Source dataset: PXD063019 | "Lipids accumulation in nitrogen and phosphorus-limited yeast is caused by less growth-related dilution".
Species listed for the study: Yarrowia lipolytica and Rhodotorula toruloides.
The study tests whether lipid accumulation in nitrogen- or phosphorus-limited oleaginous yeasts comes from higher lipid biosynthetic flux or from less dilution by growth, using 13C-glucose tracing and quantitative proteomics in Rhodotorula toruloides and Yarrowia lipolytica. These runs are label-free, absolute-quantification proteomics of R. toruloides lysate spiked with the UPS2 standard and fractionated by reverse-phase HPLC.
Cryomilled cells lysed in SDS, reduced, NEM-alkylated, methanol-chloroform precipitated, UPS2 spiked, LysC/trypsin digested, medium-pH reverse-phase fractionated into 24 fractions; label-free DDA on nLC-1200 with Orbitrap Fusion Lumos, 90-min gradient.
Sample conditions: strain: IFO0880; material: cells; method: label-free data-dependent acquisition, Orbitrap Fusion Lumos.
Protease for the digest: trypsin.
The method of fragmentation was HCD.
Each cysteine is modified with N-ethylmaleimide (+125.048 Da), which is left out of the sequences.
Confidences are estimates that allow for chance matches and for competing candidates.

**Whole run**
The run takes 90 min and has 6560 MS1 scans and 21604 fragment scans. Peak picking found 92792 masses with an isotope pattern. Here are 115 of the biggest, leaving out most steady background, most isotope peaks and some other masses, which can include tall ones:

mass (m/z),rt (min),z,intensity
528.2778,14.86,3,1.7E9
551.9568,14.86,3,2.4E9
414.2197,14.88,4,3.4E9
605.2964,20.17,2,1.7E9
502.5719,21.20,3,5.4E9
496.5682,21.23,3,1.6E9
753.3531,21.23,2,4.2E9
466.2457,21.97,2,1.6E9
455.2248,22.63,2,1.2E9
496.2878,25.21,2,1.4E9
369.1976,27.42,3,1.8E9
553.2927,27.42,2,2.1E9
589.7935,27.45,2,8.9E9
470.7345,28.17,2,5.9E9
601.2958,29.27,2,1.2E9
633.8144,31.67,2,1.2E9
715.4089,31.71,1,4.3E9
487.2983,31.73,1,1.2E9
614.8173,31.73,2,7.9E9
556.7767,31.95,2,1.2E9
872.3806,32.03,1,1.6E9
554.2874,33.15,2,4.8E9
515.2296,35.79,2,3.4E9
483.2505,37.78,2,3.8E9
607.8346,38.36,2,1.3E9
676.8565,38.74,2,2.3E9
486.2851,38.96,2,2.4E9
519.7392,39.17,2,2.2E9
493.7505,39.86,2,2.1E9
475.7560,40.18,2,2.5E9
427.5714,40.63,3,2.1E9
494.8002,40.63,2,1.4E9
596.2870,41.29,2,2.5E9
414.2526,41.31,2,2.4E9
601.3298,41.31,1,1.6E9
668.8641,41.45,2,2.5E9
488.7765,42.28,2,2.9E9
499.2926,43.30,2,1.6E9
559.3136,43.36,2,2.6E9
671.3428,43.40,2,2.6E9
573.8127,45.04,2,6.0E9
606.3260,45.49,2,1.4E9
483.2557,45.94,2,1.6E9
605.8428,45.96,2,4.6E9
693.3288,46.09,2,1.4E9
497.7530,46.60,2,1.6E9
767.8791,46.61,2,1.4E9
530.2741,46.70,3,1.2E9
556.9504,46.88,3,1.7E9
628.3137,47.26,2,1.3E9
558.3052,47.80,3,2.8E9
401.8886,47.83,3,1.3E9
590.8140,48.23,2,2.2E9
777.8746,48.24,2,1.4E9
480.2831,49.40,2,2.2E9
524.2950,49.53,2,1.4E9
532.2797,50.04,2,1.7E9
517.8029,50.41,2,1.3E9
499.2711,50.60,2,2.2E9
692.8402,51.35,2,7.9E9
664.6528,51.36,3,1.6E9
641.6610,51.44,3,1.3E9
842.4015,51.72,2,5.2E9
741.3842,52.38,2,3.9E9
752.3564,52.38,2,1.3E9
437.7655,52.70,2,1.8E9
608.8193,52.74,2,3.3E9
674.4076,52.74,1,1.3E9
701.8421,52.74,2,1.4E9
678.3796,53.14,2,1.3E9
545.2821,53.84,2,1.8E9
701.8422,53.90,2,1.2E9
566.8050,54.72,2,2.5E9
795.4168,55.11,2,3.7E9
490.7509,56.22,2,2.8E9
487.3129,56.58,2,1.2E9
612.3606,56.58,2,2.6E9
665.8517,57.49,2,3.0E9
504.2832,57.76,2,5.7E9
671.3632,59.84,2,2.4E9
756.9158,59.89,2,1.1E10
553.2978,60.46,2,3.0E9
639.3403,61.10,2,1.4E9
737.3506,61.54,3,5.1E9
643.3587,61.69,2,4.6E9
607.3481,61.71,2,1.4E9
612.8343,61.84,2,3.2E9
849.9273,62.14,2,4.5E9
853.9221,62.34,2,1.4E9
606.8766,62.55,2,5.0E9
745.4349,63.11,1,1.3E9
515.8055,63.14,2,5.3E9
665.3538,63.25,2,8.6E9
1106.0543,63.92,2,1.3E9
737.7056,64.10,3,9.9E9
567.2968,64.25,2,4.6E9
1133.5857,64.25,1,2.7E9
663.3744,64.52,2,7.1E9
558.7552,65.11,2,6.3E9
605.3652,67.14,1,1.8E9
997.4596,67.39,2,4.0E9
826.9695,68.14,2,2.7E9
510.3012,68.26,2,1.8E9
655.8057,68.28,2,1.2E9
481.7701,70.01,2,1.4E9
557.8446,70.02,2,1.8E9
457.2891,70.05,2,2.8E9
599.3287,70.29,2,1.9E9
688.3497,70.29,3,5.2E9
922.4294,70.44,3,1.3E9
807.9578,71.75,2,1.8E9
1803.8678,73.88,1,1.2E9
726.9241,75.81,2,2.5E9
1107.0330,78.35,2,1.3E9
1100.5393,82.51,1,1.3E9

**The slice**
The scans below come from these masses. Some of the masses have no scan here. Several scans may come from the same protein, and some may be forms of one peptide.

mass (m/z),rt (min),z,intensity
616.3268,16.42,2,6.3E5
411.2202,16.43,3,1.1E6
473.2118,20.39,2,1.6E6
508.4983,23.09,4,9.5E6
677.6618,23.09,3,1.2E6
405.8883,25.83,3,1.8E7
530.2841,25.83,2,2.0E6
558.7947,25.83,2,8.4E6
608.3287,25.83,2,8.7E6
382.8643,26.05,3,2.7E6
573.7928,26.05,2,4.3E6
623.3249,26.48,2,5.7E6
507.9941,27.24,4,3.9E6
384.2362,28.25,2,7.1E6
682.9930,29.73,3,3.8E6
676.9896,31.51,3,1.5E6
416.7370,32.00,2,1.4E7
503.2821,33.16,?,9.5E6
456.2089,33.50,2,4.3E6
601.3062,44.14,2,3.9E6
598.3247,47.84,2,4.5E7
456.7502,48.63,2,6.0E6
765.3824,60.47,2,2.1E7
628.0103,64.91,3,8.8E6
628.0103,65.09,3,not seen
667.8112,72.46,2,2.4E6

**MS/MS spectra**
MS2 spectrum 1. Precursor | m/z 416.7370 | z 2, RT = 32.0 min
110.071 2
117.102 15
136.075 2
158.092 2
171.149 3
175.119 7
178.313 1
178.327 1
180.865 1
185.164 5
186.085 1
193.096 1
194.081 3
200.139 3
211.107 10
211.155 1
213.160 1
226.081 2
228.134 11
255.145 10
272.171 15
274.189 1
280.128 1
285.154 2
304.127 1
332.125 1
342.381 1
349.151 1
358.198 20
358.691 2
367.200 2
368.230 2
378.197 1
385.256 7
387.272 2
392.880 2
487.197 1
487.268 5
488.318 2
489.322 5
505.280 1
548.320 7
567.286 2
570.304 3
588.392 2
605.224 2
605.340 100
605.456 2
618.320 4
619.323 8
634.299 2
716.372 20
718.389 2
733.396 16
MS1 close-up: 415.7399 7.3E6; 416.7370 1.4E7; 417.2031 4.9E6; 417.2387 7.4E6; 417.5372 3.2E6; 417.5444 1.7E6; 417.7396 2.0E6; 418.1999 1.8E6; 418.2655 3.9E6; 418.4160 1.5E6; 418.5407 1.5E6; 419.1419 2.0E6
Peak annotations:
y1 +R: 175.119
y2 +P: 272.171
y3 +L: 385.256
y4 +Y: 548.320
y5 +G: 605.340
y6 +Q: 733.396
y6++: 367.200
b2 +VQ: 228.134
b3 +G: 285.154
y1-NH3: 158.092
y2-NH3: 255.145
y3-NH3: 368.230
y6-NH3: 716.372
y6-NH3++: 358.691
b2-NH3: 211.107
a2: 200.139
internal QG: 186.085
internal QGY: 349.151
immonium Y: 136.075
Best hit: VQGYLPR
How sure: 99%

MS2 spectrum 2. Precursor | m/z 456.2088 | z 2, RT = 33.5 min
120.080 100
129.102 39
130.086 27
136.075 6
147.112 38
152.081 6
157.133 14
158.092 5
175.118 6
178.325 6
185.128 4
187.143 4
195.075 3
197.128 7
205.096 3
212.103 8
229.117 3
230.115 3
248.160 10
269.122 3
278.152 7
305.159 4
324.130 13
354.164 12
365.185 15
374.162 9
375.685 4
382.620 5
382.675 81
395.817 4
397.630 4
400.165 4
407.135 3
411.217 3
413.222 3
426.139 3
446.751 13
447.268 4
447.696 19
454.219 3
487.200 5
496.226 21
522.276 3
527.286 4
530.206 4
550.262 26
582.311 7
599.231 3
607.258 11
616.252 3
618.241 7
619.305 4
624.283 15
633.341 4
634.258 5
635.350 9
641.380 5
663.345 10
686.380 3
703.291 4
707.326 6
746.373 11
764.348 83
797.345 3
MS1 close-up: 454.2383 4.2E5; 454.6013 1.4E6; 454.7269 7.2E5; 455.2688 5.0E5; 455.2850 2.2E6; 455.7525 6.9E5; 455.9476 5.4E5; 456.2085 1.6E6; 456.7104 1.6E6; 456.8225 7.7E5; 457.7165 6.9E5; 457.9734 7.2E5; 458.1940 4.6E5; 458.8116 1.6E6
Peak annotations:
y1 +K: 147.112
y2 +M: 278.152
y3 +S: 365.185
y4 +M: 496.226
y5 +Q: 624.283
y6 +T[-18.0106]: 707.326
y6++: 354.164
y7 +G: 764.348
y7++: 382.675
b2 +FG: 205.096
b6: 634.258
y1-H2O: 129.102
y1-NH3: 130.086
y5-NH3: 607.258
y7-NH3++: 374.162
b5-NH3: 530.206
b6-H2O: 616.252
precursor-NH3++: 447.696
internal T[-18.0106]Q: 212.103
internal GT[-18.0106]Q: 269.122
internal GT[-18.0106]QM: 400.165
immonium F: 120.080
Best hit: FGT[-18.0106]QMSMK
How sure: 90%

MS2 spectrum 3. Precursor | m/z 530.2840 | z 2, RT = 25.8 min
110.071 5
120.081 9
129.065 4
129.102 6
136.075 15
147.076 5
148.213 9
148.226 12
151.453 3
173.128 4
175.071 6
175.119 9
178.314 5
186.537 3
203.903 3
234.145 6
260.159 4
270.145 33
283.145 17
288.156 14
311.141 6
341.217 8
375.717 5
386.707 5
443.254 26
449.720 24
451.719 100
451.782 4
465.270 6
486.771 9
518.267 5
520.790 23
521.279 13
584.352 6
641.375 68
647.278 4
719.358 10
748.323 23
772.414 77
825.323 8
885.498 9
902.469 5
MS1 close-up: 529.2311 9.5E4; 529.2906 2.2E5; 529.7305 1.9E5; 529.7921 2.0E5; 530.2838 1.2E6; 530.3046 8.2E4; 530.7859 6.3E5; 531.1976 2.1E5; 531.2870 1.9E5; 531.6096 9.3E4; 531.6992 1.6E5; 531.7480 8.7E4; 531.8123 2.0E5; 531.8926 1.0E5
Peak annotations:
y3 +PPK: 341.217
y5 +SR: 584.352
y6 +G: 641.375
y7 +M: 772.414
y7++: 386.707
y8 +I: 885.498
y8++: 443.254
y9++ +S: 486.771
b2 +SS: 175.071
b3 +I: 288.156
b7: 719.358
y1-H2O: 129.102
b3-H2O: 270.145
a2: 147.076
a3: 260.159
precursor-H2O++: 521.279
Best hit: SSIMGSRPPK
How sure: 99%

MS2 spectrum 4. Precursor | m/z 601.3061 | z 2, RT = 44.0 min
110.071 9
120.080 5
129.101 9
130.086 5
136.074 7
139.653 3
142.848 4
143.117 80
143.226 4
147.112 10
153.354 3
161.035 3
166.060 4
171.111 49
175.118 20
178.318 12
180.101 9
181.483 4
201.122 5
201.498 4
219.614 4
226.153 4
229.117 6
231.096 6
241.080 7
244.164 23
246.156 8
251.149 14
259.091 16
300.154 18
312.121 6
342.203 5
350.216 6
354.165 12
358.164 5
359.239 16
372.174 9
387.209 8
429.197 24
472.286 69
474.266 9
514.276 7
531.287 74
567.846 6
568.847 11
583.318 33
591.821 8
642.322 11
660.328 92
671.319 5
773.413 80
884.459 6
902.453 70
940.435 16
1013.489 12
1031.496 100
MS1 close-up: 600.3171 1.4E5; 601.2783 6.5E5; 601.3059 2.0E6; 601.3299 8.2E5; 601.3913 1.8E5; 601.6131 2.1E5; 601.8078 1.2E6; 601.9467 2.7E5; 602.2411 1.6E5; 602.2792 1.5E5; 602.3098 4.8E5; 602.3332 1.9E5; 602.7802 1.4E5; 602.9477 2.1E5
Peak annotations:
y1 +R: 175.118
y2 +A: 246.156
y3 +I: 359.239
y4 +D: 474.266
y5 +G: 531.287
y6 +E: 660.328
y7 +L: 773.413
y7++: 387.209
y8 +E: 902.453
y9 +E: 1031.496
b2 +AV: 171.111
b3 +E: 300.154
b4 +E: 429.197
b6 +LE: 671.319
y6-H2O: 642.322
y9-H2O: 1013.489
a2: 143.117
internal VE-CO: 201.122
internal VE: 229.117
internal EE-CO: 231.096
internal EE-H2O: 241.080
internal EE: 259.091
internal EEL-H2O: 354.165
internal EEL: 372.174
Best hit: AVEELEGDIAR
How sure: 99%

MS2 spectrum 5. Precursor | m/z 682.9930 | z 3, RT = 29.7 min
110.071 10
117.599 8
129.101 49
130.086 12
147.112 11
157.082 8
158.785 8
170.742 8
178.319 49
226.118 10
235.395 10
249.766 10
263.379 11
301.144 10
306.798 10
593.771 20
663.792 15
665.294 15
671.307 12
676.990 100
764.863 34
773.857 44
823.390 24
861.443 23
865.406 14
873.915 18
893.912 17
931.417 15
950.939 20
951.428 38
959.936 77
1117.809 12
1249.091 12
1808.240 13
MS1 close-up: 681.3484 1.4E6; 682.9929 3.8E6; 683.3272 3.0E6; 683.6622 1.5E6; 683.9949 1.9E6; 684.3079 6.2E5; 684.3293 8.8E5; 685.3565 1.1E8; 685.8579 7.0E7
Peak annotations:
y1 +K: 147.112
y9: 861.443
y14++: 773.857
y15++ +V: 823.390
y16++ +T: 873.915
y17++ +D: 931.417
y18++ +G: 959.936
b10++: 593.771
b14++: 764.863
b16++ +SN: 865.406
b17++ +G: 893.912
b18++ +N: 950.939
y1-H2O: 129.101
y1-NH3: 130.086
y18-NH3++: 951.428
b12-H2O++: 663.792
precursor-H2O+++: 676.990
immonium H: 110.071
Best hit: KGDTVTM[+15.9949]HYHGTLASNGNK
How sure: 99%

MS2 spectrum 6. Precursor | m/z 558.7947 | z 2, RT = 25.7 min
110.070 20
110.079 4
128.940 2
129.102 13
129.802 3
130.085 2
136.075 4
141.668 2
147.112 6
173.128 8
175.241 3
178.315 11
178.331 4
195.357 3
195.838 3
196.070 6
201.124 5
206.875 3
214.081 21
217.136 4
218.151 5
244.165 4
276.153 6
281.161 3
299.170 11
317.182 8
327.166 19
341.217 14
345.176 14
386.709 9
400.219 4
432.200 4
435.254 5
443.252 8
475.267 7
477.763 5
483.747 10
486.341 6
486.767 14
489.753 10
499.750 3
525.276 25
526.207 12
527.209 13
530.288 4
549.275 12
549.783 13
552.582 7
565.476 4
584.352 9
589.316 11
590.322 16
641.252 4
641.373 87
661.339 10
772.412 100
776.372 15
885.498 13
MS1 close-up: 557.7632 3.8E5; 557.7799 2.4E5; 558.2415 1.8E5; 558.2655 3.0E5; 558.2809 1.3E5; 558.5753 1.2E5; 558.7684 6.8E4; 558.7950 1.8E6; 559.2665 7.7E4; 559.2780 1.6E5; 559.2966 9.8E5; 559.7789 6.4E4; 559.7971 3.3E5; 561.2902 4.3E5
Compared with scan 3, the neutral mass is about 57.02 Da heavier. The two peak together, so the shorter may have broken off the longer in the ion source. The peaks in common include that scan's y3, y5, y6, y7, y7++, y8, y8++ and y9++. Moved by the same mass: that scan's b3 to 345.176 (b4 here), b7 to 776.372 (b8 here).
Peak annotations:
y1 +K: 147.112
y2 +P: 244.165
y3 +P: 341.217
y5 +SR: 584.352
y6 +G: 641.373
y7 +M: 772.412
y7++: 386.709
y8 +I: 885.498
y8++: 443.252
y9++ +S: 486.767
y10++ +S: 530.288
b4: 345.176
b8: 776.372
y1-H2O: 129.102
y1-NH3: 130.085
y9-H2O++: 477.763
b3-H2O: 214.081
b4-H2O: 327.166
a4: 317.182
precursor-H2O++: 549.783
internal SI-CO: 173.128
internal SI: 201.124
internal MGSR: 432.200
Best hit: GSSIMGSRPPK
How sure: 99%

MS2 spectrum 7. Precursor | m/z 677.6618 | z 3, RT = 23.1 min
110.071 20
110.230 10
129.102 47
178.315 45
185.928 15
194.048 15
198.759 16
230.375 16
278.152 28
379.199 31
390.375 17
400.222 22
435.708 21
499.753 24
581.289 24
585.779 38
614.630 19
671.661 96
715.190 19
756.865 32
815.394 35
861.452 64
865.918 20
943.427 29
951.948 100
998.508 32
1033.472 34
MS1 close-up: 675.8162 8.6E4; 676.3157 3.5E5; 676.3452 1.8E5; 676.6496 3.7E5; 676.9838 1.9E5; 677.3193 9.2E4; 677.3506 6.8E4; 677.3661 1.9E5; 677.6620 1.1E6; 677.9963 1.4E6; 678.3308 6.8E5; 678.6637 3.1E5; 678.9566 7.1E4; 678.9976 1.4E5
Against scan 5, the neutral mass is about 15.99 Da lighter. Shared peaks include scan 5's y9. Moved by the same mass, divided by the ion's charge: scan 5's b10++ to 585.779, b14++ to 756.865, y15++ to 815.394, y16++ to 865.918, y18++ to 951.948.
Peak annotations:
y9: 861.452
y10 +H: 998.508
y10++: 499.753
y11++ +Y: 581.289
y15++: 815.394
y16++ +T: 865.918
y18++ +GD: 951.948
b8++: 435.708
b9 +Y: 1033.472
b10++ +H: 585.779
b14++: 756.865
y1-H2O: 129.102
y18-NH3++: 943.427
precursor-H2O+++: 671.661
immonium H: 110.071
Best hit: KGDTVTMHYHGTLASNGNK
How sure: 90%

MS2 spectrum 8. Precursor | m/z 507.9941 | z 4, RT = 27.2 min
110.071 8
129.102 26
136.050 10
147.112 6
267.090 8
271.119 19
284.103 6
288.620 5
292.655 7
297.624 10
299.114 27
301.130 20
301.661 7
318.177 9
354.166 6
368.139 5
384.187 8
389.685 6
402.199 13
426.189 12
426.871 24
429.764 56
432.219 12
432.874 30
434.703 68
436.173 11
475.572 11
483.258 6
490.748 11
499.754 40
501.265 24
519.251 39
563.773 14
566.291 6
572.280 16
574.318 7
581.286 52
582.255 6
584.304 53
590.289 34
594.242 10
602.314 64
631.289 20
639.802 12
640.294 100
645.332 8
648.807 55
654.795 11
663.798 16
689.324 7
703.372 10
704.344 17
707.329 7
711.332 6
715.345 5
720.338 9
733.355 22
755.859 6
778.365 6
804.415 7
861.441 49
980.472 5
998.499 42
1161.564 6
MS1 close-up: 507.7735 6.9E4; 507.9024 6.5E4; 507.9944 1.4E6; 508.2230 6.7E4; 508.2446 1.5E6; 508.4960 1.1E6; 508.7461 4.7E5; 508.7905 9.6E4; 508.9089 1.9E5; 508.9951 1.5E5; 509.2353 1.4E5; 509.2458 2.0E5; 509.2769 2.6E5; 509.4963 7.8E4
Peak annotations: no ion series assigned
Best hit: unidentified

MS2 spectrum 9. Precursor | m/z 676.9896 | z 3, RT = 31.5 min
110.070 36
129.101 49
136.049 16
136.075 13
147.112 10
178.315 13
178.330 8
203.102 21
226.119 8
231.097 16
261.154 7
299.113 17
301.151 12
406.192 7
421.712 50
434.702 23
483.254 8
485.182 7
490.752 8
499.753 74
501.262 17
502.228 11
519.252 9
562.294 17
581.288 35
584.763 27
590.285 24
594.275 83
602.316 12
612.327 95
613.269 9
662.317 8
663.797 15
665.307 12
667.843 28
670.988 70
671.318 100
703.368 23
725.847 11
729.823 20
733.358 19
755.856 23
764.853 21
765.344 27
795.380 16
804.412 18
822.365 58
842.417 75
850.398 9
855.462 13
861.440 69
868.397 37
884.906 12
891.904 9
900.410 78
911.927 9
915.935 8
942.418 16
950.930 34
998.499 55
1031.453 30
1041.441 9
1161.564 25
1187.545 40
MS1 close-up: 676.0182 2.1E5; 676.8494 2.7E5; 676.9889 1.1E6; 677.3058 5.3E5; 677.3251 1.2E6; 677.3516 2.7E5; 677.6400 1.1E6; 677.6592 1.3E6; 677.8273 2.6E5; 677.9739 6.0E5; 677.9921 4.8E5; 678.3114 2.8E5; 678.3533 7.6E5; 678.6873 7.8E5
Compared with scan 5, the neutral mass is about 18.01 Da lighter. The peaks in common include scan 5's y1 and y9. Moved by the same mass, divided by the ion's charge: scan 5's b10++ to 584.763, b14++ to 755.856, b17++ to 884.906, y14++ to 764.853, y18++ to 950.930.
Peak annotations:
y1 +K: 147.112
y2 +N: 261.154
y5 +SNG: 519.252
y6 +A: 590.285
y7 +L: 703.368
y8 +T: 804.412
y9 +G: 861.440
y10 +H: 998.499
y10++: 499.753
y11 +Y: 1161.564
y11++: 581.288
y14++ +T[-18.0106]M[+15.9949]H: 764.853
y18++: 950.930
b3 +KGD: 301.151
b5 +TV: 501.262
b8 +T[-18.0106]M[+15.9949]H: 868.397
b8++: 434.702
b9 +Y: 1031.453
b10++ +H: 584.763
b11++ +G: 613.269
b12++ +T: 663.797
b14++ +LA: 755.856
b17++ +SNG: 884.906
y1-H2O: 129.101
y5-NH3: 502.228
y10-H2O++: 490.752
y18-NH3++: 942.418
b5-H2O: 483.254
precursor-H2O+++: 670.988
precursor-NH3+++: 671.318
immonium H: 110.070
immonium Y: 136.075
Best hit: KGDTVT[-18.0106]M[+15.9949]HYHGTLASNGNK
How sure: 55%
Also possible: KGDTVT[-18.0106]MH[+15.9949]YHGTLASNGNK (30%); anything else (15%)

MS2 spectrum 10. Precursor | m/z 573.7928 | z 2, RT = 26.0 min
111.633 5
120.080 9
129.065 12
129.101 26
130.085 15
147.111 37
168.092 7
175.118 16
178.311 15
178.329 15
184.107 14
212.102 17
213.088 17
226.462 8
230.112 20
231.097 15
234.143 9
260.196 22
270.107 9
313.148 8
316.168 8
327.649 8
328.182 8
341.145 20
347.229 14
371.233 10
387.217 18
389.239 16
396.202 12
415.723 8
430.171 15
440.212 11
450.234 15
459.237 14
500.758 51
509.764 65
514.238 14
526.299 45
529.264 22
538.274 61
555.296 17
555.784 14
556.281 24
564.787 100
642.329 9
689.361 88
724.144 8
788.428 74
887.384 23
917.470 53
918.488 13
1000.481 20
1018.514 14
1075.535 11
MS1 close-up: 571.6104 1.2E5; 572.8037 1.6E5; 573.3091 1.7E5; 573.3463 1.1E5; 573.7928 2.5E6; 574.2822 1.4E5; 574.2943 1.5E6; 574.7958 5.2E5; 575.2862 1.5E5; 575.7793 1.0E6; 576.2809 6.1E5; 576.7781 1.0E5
Peak annotations:
y1 +K: 147.111
y2 +L: 260.196
y3 +E: 389.239
y4 +H: 526.299
y5 +Y: 689.361
y6 +V: 788.428
y7 +E: 917.470
y7++: 459.237
y8 +T: 1018.514
y8++: 509.764
y9 +G: 1075.535
y9++: 538.274
b2 +AG: 129.065
b3 +T: 230.112
b8: 887.384
b9 +L: 1000.481
y1-H2O: 129.101
y1-NH3: 130.085
y3-H2O: 371.233
y7-H2O++: 450.234
y8-H2O++: 500.758
y9-H2O++: 529.264
b3-H2O: 212.102
b4-H2O: 341.145
b5-H2O: 440.212
precursor-H2O++: 564.787
internal TE-H2O: 213.088
internal TE: 231.097
internal YHE: 430.171
Best hit: AGTEVYHELK
How sure: 99%

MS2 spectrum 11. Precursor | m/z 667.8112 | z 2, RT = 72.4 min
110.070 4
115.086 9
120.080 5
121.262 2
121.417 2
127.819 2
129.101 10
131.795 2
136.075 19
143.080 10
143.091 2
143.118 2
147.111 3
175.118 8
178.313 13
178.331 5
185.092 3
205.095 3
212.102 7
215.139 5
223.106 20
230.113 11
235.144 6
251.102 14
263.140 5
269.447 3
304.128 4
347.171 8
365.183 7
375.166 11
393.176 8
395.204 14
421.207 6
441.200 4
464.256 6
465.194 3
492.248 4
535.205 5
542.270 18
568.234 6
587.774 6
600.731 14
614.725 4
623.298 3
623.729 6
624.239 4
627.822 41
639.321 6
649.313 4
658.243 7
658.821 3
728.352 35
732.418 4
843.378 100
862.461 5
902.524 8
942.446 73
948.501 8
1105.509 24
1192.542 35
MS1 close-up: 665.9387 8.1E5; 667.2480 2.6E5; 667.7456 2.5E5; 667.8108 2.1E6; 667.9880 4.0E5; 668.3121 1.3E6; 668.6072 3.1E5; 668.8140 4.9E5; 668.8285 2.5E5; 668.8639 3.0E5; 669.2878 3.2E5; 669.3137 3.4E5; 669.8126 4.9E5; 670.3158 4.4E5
Peak annotations:
y1 +R: 175.118
y3 +GY: 395.204
y4 +F: 542.270
y5 +W: 728.352
y6 +D: 843.378
y7 +V: 942.446
y8 +Y: 1105.509
y9 +S: 1192.542
b2 +AA: 143.080
b3 +S: 230.113
b4 +Y: 393.176
b5 +V: 492.248
y9-H2O++: 587.774
b3-H2O: 212.102
b4-H2O: 375.166
a2: 115.086
a4: 365.183
internal FG: 205.095
internal SY-CO: 223.106
internal YV-CO: 235.144
internal SY: 251.102
internal YV: 263.140
internal ASYV: 421.207
immonium F: 120.080
immonium Y: 136.075
Best hit: AASYVDWFGYR
How sure: 99%

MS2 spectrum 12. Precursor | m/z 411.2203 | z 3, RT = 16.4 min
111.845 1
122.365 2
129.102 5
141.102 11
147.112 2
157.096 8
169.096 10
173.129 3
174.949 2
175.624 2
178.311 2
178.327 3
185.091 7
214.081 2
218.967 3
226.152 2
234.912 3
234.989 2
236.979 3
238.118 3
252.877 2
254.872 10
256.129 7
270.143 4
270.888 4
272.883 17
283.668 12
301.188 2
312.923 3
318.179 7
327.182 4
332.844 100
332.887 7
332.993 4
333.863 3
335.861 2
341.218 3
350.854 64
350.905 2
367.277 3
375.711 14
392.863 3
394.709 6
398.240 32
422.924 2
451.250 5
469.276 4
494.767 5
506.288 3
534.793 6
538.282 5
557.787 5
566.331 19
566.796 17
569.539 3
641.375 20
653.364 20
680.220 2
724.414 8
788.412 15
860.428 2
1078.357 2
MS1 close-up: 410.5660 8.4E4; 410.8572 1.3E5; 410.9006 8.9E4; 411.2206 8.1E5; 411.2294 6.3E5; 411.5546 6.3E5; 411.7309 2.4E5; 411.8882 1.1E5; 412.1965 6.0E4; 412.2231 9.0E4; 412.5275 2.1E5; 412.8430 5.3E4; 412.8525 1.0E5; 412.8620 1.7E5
Relative to scan 6, this peptide measures about 115.06 Da heavier. Shared peaks include that scan's y1, y3 and y6.
Peak annotations:
y1 +K: 147.112
y3 +PP: 341.218
y6 +GSR: 641.375
y7 +M[+15.9949]: 788.412
y7++: 394.709
y8++ +I: 451.250
y9++ +S: 494.767
y10++ +S: 538.282
y11++ +G: 566.796
b2 +VG: 157.096
y7-CH4SO: 724.414
y11-CH4SO++: 534.793
y11-H2O++: 557.787
a2: 129.102
Best hit: VGSSIM[+15.9949]GSRPPK
How sure: 99%

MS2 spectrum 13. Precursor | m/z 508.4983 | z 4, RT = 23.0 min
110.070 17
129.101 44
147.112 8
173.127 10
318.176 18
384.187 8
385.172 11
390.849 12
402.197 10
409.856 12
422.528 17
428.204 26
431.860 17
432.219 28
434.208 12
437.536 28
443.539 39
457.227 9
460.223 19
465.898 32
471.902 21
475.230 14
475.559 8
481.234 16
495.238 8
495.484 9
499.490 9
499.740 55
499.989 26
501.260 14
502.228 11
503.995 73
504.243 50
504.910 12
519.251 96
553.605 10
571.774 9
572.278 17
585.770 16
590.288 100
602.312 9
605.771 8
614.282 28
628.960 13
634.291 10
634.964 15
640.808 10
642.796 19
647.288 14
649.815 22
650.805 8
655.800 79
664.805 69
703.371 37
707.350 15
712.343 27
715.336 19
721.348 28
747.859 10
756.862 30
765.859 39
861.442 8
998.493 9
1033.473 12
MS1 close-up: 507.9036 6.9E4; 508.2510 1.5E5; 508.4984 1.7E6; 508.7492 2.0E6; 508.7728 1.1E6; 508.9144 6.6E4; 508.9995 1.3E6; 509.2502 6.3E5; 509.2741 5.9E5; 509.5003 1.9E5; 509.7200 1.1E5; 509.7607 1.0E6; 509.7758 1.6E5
The same neutral mass as scan 7, at another charge and at about the same time. The peaks in common include that scan's b9, b10++, b14++, y9 and y10.
Peak annotations:
y1 +K: 147.112
y3 +GN: 318.176
y4 +N: 432.219
y5 +S: 519.251
y6 +A: 590.288
y7 +L: 703.371
y9 +GT: 861.442
y10 +H: 998.493
y12++ +HY: 649.815
y13++ +M: 715.336
y14++ +T: 765.859
y18+++: 634.964
b4: 402.197
b5 +V: 501.260
b6 +T: 602.312
b9 +MHY: 1033.473
b10++ +H: 585.770
b10+++: 390.849
b11++ +G: 614.282
b11+++: 409.856
b12++ +T: 664.805
b12+++: 443.539
b13++ +L: 721.348
b13+++: 481.234
b14++ +A: 756.862
b14+++: 504.910
b18+++: 628.960
y1-H2O: 129.101
y5-NH3: 502.228
y6-H2O: 572.278
y12-H2O++: 640.808
b4-H2O: 384.187
b4-NH3: 385.172
b11-NH3++: 605.771
b12-H2O++: 655.800
b13-H2O++: 712.343
b14-H2O++: 747.859
precursor-H2O++++: 503.995
precursor-NH3++++: 504.243
immonium H: 110.070
Best hit: KGDTVTMHYHGTLASNGNK
How sure: 99%

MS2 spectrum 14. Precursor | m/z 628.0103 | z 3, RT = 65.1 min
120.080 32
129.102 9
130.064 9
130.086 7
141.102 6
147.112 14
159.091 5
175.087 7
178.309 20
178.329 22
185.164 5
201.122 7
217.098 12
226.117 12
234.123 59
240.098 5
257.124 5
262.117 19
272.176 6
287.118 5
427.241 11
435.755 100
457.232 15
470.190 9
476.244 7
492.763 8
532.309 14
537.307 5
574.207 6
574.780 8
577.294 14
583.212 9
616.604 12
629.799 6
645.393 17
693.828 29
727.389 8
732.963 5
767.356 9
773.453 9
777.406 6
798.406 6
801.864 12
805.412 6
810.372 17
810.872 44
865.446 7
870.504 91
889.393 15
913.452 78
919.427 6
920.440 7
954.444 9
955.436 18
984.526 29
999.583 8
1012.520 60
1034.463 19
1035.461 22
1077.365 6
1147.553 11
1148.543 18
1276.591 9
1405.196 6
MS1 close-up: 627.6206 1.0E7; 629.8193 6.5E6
Peak annotations:
y1 +K: 147.112
y5: 532.309
y6 +L: 645.393
y7 +Q: 773.453
y8 +P: 870.504
y8++: 435.755
b6: 727.389
b8 +EG: 913.452
b8++: 457.232
b9 +V: 1012.520
y1-H2O: 129.102
y1-NH3: 130.086
y8-NH3++: 427.241
a2: 185.164
a9: 984.526
internal LS: 201.122
internal PQ: 226.117
immonium W: 159.091
Best hit: VIRGWDEGVPQLSLGQK
How sure: 90%

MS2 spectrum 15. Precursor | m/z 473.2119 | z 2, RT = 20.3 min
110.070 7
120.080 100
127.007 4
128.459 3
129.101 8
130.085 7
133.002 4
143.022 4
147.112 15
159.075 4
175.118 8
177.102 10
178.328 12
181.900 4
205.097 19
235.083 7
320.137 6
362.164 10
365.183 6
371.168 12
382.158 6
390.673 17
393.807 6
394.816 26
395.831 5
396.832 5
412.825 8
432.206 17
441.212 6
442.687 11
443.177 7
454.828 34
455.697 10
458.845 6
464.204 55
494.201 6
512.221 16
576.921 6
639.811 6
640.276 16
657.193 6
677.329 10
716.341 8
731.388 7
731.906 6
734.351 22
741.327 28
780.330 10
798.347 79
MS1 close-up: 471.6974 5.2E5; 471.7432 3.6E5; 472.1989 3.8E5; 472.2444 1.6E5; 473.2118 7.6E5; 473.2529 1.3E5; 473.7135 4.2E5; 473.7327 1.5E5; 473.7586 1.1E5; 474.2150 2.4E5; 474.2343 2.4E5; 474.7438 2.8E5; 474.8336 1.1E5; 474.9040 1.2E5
Relative to scan 2, the neutral mass is about 34.01 Da heavier. Recurring here: scan 2's b2, y1 and y3. Moved by the same mass, divided by the ion's charge: that scan's y6 to 741.327, y6++ to 371.168, y7 to 798.347.
Peak annotations:
y1 +K: 147.112
y3 +SM: 365.183
y4 +M[+15.9949]: 512.221
y5 +Q: 640.276
y6 +T: 741.327
y6++: 371.168
y7 +G: 798.347
b2 +FG: 205.097
y1-H2O: 129.101
y1-NH3: 130.085
y4-H2O: 494.201
y6-CH4SO: 677.329
y6-H2O++: 362.164
y7-CH4SO: 734.351
y7-H2O: 780.330
y7-H2O++: 390.673
a2: 177.102
precursor-CH4SO++: 441.212
precursor-H2O++: 464.204
internal GT: 159.075
immonium F: 120.080
Best hit: FGTQM[+15.9949]SMK
How sure: 90%
Also possible: FGTQMSM[+15.9949]K (10%)

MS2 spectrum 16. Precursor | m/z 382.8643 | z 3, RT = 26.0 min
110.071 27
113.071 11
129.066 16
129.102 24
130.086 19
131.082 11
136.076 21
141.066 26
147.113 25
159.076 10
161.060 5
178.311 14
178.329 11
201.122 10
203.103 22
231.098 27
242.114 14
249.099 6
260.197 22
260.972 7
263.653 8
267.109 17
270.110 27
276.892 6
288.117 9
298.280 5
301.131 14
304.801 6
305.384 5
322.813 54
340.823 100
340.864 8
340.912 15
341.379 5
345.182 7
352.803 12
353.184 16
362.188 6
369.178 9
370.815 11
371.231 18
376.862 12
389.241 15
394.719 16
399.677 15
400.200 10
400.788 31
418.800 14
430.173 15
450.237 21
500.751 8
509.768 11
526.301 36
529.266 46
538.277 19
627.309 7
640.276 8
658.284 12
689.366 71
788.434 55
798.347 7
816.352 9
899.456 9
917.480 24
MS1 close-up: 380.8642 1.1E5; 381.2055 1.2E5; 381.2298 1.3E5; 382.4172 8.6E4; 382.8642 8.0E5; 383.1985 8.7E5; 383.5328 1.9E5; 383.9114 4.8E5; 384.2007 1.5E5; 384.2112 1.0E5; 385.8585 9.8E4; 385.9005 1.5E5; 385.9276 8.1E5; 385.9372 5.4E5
Same neutral mass as scan 10, in a different charge state and at about the same time. Recurring here: that scan's y2, y3, y4, y5, y6, y7, y8++ and y9++.
Peak annotations:
y1 +K: 147.113
y2 +L: 260.197
y3 +E: 389.241
y4 +H: 526.301
y4++: 263.653
y5 +Y: 689.366
y5++: 345.182
y6 +V: 788.434
y6++: 394.719
y7 +E: 917.480
y8++ +T: 509.768
y9++ +G: 538.277
b2 +AG: 129.066
y1-H2O: 129.102
y1-NH3: 130.086
y3-H2O: 371.231
y7-H2O: 899.456
y7-H2O++: 450.237
y9-H2O++: 529.266
precursor-H2O+++: 376.862
internal GT-CO: 131.082
internal GT-H2O: 141.066
internal GT: 159.076
internal TE-CO: 203.103
internal TE: 231.098
internal HE-H2O: 249.099
internal HE: 267.109
internal GTE-H2O: 270.110
internal GTE: 288.117
internal YH: 301.131
internal VYH: 400.200
internal YHE: 430.173
immonium H: 110.071
immonium Y: 136.076
Best hit: AGTEVYHELK
How sure: 99%

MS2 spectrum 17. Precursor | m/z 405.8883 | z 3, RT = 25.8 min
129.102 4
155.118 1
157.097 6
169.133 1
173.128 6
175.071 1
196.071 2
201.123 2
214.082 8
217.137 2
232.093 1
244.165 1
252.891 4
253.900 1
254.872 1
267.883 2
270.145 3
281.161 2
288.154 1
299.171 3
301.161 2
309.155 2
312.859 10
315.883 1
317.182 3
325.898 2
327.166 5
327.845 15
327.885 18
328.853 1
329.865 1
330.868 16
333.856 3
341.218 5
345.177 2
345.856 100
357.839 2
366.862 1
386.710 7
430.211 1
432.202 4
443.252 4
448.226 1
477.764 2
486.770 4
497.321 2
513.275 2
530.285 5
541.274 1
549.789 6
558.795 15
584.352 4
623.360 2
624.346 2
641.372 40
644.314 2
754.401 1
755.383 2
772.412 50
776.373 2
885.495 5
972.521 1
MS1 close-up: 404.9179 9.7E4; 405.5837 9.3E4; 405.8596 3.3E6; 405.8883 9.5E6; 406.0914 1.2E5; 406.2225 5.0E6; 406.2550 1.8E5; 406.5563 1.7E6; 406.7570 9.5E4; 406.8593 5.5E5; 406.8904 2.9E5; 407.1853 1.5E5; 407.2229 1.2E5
Compared with scan 12, this peptide measures about 16.00 Da lighter. The peaks in common include scan 12's b2, y3 and y6. Shifted by that mass, divided by the ion's charge: that scan's y7 to 772.412, y7++ to 386.710, y8++ to 443.252, y9++ to 486.770, y10++ to 530.285.
Peak annotations:
y2 +PK: 244.165
y3 +P: 341.218
y4 +R: 497.321
y5 +S: 584.352
y6 +G: 641.372
y7 +M: 772.412
y7++: 386.710
y8 +I: 885.495
y8++: 443.252
y9 +S: 972.521
y9++: 486.770
y10++ +S: 530.285
y11++ +G: 558.795
b2 +VG: 157.097
y6-H2O: 623.360
y6-NH3: 624.346
y7-H2O: 754.401
y7-NH3: 755.383
y9-H2O++: 477.764
y11-H2O++: 549.789
a2: 129.102
internal SI-CO: 173.128
internal SS: 175.071
internal SI: 201.123
internal GSS-H2O: 214.082
internal GSS: 232.093
internal SSI-H2O: 270.145
internal SSI: 288.154
internal GSR: 301.161
internal GSSI: 345.177
internal MGSR: 432.202
Best hit: VGSSIMGSRPPK
How sure: 99%

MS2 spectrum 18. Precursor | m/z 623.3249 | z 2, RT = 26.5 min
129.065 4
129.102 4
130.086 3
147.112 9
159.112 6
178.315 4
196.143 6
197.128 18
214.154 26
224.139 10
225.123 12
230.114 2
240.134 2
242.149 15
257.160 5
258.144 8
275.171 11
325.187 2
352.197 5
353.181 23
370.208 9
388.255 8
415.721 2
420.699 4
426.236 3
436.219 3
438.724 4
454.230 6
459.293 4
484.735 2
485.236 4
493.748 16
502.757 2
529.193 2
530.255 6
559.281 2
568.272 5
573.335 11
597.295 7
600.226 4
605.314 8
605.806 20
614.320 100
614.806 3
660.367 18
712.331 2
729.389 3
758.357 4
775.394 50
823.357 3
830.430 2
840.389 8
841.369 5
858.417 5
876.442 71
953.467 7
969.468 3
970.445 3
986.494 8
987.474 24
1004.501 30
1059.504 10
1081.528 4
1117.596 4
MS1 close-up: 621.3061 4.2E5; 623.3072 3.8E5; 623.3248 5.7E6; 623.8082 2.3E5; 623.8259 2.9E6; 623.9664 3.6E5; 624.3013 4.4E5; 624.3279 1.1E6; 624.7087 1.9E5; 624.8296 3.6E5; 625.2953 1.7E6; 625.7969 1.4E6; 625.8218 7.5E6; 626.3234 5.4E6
Peak annotations:
y1 +K: 147.112
y2 +Q: 275.171
y3 +L: 388.255
y4 +A: 459.293
y5 +N: 573.335
y6 +S: 660.367
y7 +N[+0.9840]: 775.394
y8 +T: 876.442
y8++: 438.724
y9 +Q: 1004.501
y9++: 502.757
b2 +QL: 242.149
b3 +Q: 370.208
y1-H2O: 129.102
y1-NH3: 130.086
y2-H2O: 257.160
y2-NH3: 258.144
y9-H2O: 986.494
y9-NH3: 987.474
y9-H2O++: 493.748
b2-H2O: 224.139
b2-NH3: 225.123
b3-H2O: 352.197
b3-NH3: 353.181
b4-NH3: 454.230
b5-H2O: 568.272
b8-H2O: 840.389
b8-NH3: 841.369
b9-H2O: 953.467
b10-H2O: 1081.528
a2: 214.154
precursor-H2O++: 614.320
precursor-NH3++: 614.806
internal QT: 230.114
Best hit: QLQTN[+0.9840]SNALQK
How sure: 99%

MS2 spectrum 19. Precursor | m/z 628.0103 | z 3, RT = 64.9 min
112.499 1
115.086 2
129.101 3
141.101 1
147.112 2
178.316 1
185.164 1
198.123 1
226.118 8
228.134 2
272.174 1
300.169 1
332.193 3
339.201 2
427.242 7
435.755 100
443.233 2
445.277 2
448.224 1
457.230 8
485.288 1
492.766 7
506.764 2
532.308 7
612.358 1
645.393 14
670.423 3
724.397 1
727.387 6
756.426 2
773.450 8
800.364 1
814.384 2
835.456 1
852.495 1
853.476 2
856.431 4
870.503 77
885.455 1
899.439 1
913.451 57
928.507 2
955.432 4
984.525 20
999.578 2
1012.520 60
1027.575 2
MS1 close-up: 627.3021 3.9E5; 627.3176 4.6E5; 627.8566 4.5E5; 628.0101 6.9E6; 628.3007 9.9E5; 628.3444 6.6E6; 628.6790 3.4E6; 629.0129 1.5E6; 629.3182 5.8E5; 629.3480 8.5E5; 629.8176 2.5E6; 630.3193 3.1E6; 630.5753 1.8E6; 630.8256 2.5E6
The same precursor as scan 14 and at about the same time. The peaks in common include that scan's b8++, b9, y1, y5, y6, y7, y8 and y8++.
Peak annotations:
y1 +K: 147.112
y3 +GQ: 332.193
y4 +L: 445.277
y5 +S: 532.308
y6 +L: 645.393
y7 +Q: 773.450
y8 +P: 870.503
y8++: 435.755
y9++ +V: 485.288
b5: 612.358
b6 +D: 727.387
b7 +E: 856.431
b8 +G: 913.451
b8++: 457.230
b9 +V: 1012.520
b9++: 506.764
y1-H2O: 129.101
y7-NH3: 756.426
y8-H2O: 852.495
y8-NH3: 853.476
y8-NH3++: 427.242
b8-H2O++: 448.224
a2: 185.164
a8: 885.455
a9: 984.525
internal PQ-CO: 198.123
internal PQ: 226.118
internal PQL: 339.201
Best hit: VIRGWDEGVPQLSLGQK
How sure: 99%

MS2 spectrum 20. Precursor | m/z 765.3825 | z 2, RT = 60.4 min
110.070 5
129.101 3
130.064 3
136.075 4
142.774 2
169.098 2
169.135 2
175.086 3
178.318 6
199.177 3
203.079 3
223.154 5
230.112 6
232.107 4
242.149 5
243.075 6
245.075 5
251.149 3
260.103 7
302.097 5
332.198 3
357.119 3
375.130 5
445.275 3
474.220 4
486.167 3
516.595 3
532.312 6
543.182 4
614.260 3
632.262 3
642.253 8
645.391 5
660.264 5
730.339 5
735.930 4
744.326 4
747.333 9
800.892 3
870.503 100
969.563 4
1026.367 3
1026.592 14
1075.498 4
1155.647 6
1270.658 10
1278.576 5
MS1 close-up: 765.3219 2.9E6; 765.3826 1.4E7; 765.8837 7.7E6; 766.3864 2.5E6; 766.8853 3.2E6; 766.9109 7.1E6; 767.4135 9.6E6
Against scan 14, this peptide measures about 352.26 Da lighter. The peaks in common include that scan's y5, y6 and y8. Shifted by that mass: that scan's b6 to 375.130 (b3 here), b9 to 660.264 (b6 here).
Peak annotations:
y3 +GQK: 332.198
y4 +L: 445.275
y5 +S: 532.312
y6 +L: 645.391
y8 +PQ: 870.503
y9 +V: 969.563
y10 +G: 1026.592
y11 +E: 1155.647
y12 +D: 1270.658
b2 +GW[+15.9949]: 260.103
b3 +D: 375.130
b6 +EGV: 660.264
y1-H2O: 129.101
b3-H2O: 357.119
b4-H2O: 486.167
b5-H2O: 543.182
b6-H2O: 642.253
a2: 232.107
internal QL: 242.149
internal DE: 245.075
internal DEG: 302.097
Best hit: GW[+15.9949]DEGVPQLSLGQK
How sure: 75%
Also possible: anything else (25%)

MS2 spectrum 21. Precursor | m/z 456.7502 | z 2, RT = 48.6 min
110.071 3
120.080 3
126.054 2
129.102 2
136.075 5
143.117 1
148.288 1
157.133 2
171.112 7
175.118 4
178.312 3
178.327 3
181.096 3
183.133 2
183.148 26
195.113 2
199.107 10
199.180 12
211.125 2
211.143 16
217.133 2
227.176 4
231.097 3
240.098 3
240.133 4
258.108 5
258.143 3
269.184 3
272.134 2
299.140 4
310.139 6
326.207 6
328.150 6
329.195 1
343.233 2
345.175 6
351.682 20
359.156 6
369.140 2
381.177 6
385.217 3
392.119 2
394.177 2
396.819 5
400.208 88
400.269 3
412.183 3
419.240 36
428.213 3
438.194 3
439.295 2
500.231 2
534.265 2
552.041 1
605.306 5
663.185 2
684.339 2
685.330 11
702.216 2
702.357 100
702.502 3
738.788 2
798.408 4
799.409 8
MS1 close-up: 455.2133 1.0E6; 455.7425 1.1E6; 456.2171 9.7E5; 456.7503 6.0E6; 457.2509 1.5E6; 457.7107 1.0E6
Peak annotations:
y1 +R: 175.118
y3 +PF: 419.240
y4 +D: 534.265
y5 +A: 605.306
y6 +P: 702.357
y6++: 351.682
y7 +P: 799.409
y7++: 400.208
b2 +LP: 211.143
y6-H2O: 684.339
y6-NH3: 685.330
a2: 183.148
internal PP: 195.113
internal PPAD: 381.177
immonium F: 120.080
Best hit: LPPADPFR
How sure: 95%

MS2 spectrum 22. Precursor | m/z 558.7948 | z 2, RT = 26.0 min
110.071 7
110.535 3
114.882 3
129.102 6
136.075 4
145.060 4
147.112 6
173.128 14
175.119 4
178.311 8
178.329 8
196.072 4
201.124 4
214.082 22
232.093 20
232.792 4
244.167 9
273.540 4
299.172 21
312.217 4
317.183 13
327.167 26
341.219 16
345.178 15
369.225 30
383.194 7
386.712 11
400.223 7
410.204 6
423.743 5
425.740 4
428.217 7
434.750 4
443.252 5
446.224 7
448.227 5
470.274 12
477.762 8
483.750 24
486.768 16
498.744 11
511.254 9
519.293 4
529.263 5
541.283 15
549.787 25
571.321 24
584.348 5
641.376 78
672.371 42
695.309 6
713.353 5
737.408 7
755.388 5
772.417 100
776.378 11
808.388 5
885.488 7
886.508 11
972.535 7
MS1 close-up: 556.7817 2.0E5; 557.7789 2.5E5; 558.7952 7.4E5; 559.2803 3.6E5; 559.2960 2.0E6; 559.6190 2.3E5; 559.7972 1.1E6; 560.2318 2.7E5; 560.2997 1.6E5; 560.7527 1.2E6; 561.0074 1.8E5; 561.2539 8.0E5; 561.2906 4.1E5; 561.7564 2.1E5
The same precursor as scan 6 and at about the same time. The peaks in common include that scan's y3, y5, y6, y7, y7++, y8, y8++ and y9++.
Peak annotations:
y1 +K: 147.112
y2 +P: 244.167
y3 +P: 341.219
y5 +SR: 584.348
y6 +G: 641.376
y7 +M: 772.417
y7++: 386.712
y8 +I: 885.488
y8++: 443.252
y9 +S: 972.535
y9++: 486.768
b2 +GS: 145.060
b3 +S: 232.093
b4 +I: 345.178
b8: 776.378
y1-H2O: 129.102
y7-NH3: 755.388
y9-H2O++: 477.762
b3-H2O: 214.082
b4-H2O: 327.167
b9-H2O++: 428.217
a4: 317.183
precursor-H2O++: 549.787
internal SI-CO: 173.128
internal SI: 201.124
Best hit: GSSIMGSRPPK
How sure: 99%

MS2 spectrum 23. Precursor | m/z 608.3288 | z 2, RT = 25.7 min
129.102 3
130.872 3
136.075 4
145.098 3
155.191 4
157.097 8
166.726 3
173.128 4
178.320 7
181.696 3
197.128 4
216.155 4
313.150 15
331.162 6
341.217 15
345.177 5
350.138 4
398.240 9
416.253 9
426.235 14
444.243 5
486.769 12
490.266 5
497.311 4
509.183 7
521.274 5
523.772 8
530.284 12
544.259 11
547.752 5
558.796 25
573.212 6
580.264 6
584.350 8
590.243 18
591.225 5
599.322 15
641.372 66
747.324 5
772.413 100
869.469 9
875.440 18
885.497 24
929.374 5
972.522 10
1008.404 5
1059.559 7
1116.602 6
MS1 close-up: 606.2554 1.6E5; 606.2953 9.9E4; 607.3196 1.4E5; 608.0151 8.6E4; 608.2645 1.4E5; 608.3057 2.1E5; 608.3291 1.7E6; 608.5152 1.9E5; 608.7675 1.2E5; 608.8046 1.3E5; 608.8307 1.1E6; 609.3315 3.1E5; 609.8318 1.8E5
Same neutral mass as scan 17, in a different charge state and at about the same time. The peaks in common include that scan's y5, y6, y7, y8, y9, y9++, y10++ and y11++.
Peak annotations:
y3 +PPK: 341.217
y5 +SR: 584.350
y6 +G: 641.372
y7 +M: 772.413
y8 +I: 885.497
y9 +S: 972.522
y9++: 486.769
y10 +S: 1059.559
y10++: 530.284
y11++ +G: 558.796
b2 +VG: 157.097
b4 +SS: 331.162
b5 +I: 444.243
b9: 875.440
y10-H2O++: 521.274
b4-H2O: 313.150
b5-H2O: 426.235
a2: 129.102
a5: 416.253
precursor-H2O++: 599.322
internal GSSI: 345.177
Best hit: VGSSIMGSRPPK
How sure: 99%

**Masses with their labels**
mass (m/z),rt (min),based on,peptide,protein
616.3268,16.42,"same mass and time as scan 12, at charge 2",VGSSIM[+15.9949]GSRPPK,Pyridoxal phosphate homeostasis protein (A0A2T0AG73)
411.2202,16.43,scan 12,VGSSIM[+15.9949]GSRPPK,Pyridoxal phosphate homeostasis protein (A0A2T0AG73)
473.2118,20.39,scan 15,FGTQM[+15.9949]SMK (site uncertain),BY PROTMAP: gi|342320639|gb|EGU12578.1| Hob3p [Rhodotorula glutinis ATCC 204091] (A0A0K3C6I6)
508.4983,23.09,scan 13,KGDTVTMHYHGTLASNGNK,peptidylprolyl isomerase (A0A061B4V9)
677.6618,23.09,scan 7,KGDTVTMHYHGTLASNGNK,peptidylprolyl isomerase (A0A061B4V9)
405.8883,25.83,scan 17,VGSSIMGSRPPK,Pyridoxal phosphate homeostasis protein (A0A2T0AG73)
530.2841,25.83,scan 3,SSIMGSRPPK,Pyridoxal phosphate homeostasis protein (A0A2T0AG73)
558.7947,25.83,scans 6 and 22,GSSIMGSRPPK,Pyridoxal phosphate homeostasis protein (A0A2T0AG73)
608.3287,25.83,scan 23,VGSSIMGSRPPK,Pyridoxal phosphate homeostasis protein (A0A2T0AG73)
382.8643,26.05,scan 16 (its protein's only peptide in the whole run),AGTEVYHELK,ENO (rests on one peptide)
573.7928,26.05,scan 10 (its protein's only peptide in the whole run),AGTEVYHELK,ENO (rests on one peptide)
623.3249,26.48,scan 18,QLQTN[+0.9840]SNALQK,BY PROTMAP: gi|342320639|gb|EGU12578.1| Hob3p [Rhodotorula glutinis ATCC 204091] (A0A0K3C6I6)
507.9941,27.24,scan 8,not assigned,-
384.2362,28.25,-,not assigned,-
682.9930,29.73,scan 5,KGDTVTM[+15.9949]HYHGTLASNGNK,peptidylprolyl isomerase (A0A061B4V9)
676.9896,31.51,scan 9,KGDTVT[-18.0106]M[+15.9949]HYHGTLASNGNK (site uncertain),peptidylprolyl isomerase (A0A061B4V9)
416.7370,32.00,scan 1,VQGYLPR,a variant or close relative of BY PROTMAP: gi|342320639|gb|EGU12578.1| Hob3p [Rhodotorula glutinis ATCC 204091] (A0A0K3C6I6)
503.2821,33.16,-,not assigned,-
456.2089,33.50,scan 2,FGT[-18.0106]QMSMK,BY PROTMAP: gi|342320639|gb|EGU12578.1| Hob3p [Rhodotorula glutinis ATCC 204091] (A0A0K3C6I6)
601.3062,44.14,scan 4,AVEELEGDIAR,BY PROTMAP: gi|342320639|gb|EGU12578.1| Hob3p [Rhodotorula glutinis ATCC 204091] (A0A0K3C6I6)
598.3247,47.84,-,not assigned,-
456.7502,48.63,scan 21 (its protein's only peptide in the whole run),LPPADPFR,U3 small nucleolar ribonucleoprotein protein IMP3 (A0A0K3CD76) (rests on one peptide)
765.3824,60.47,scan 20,GW[+15.9949]DEGVPQLSLGQK (uncertain),"peptidylprolyl isomerase (A0A061B4V9), if the peptide is right"
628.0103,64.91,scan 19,VIRGWDEGVPQLSLGQK,peptidylprolyl isomerase (A0A061B4V9)
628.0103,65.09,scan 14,VIRGWDEGVPQLSLGQK,peptidylprolyl isomerase (A0A061B4V9)
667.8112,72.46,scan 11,AASYVDWFGYR,BY PROTMAP: gi|342320639|gb|EGU12578.1| Hob3p [Rhodotorula glutinis ATCC 204091] (A0A0K3C6I6)

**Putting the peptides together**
- Scans 1, 2, 4, 11, 15 and 18: 5 peptides of BY PROTMAP: gi|342320639|gb|EGU12578.1| Hob3p [Rhodotorula glutinis ATCC 204091] (FGENESH: predicted gene_1.128, A0A0K3C6I6) or of its close relatives.
- Scans 3, 6, 12, 17, 22 and 23: 3 peptides of Pyridoxal phosphate homeostasis protein (AAT19DRAFT_12408, A0A2T0AG73). These scans cover residues 310-321 of its 322 residues.
- Scans 5, 7, 9, 13, 14 and 19: 2 peptides of peptidylprolyl isomerase (AAT19DRAFT_13362, A0A061B4V9). These scans cover residues 19-37 and 57-73 of its 109 residues. Scan 20 may belong here too.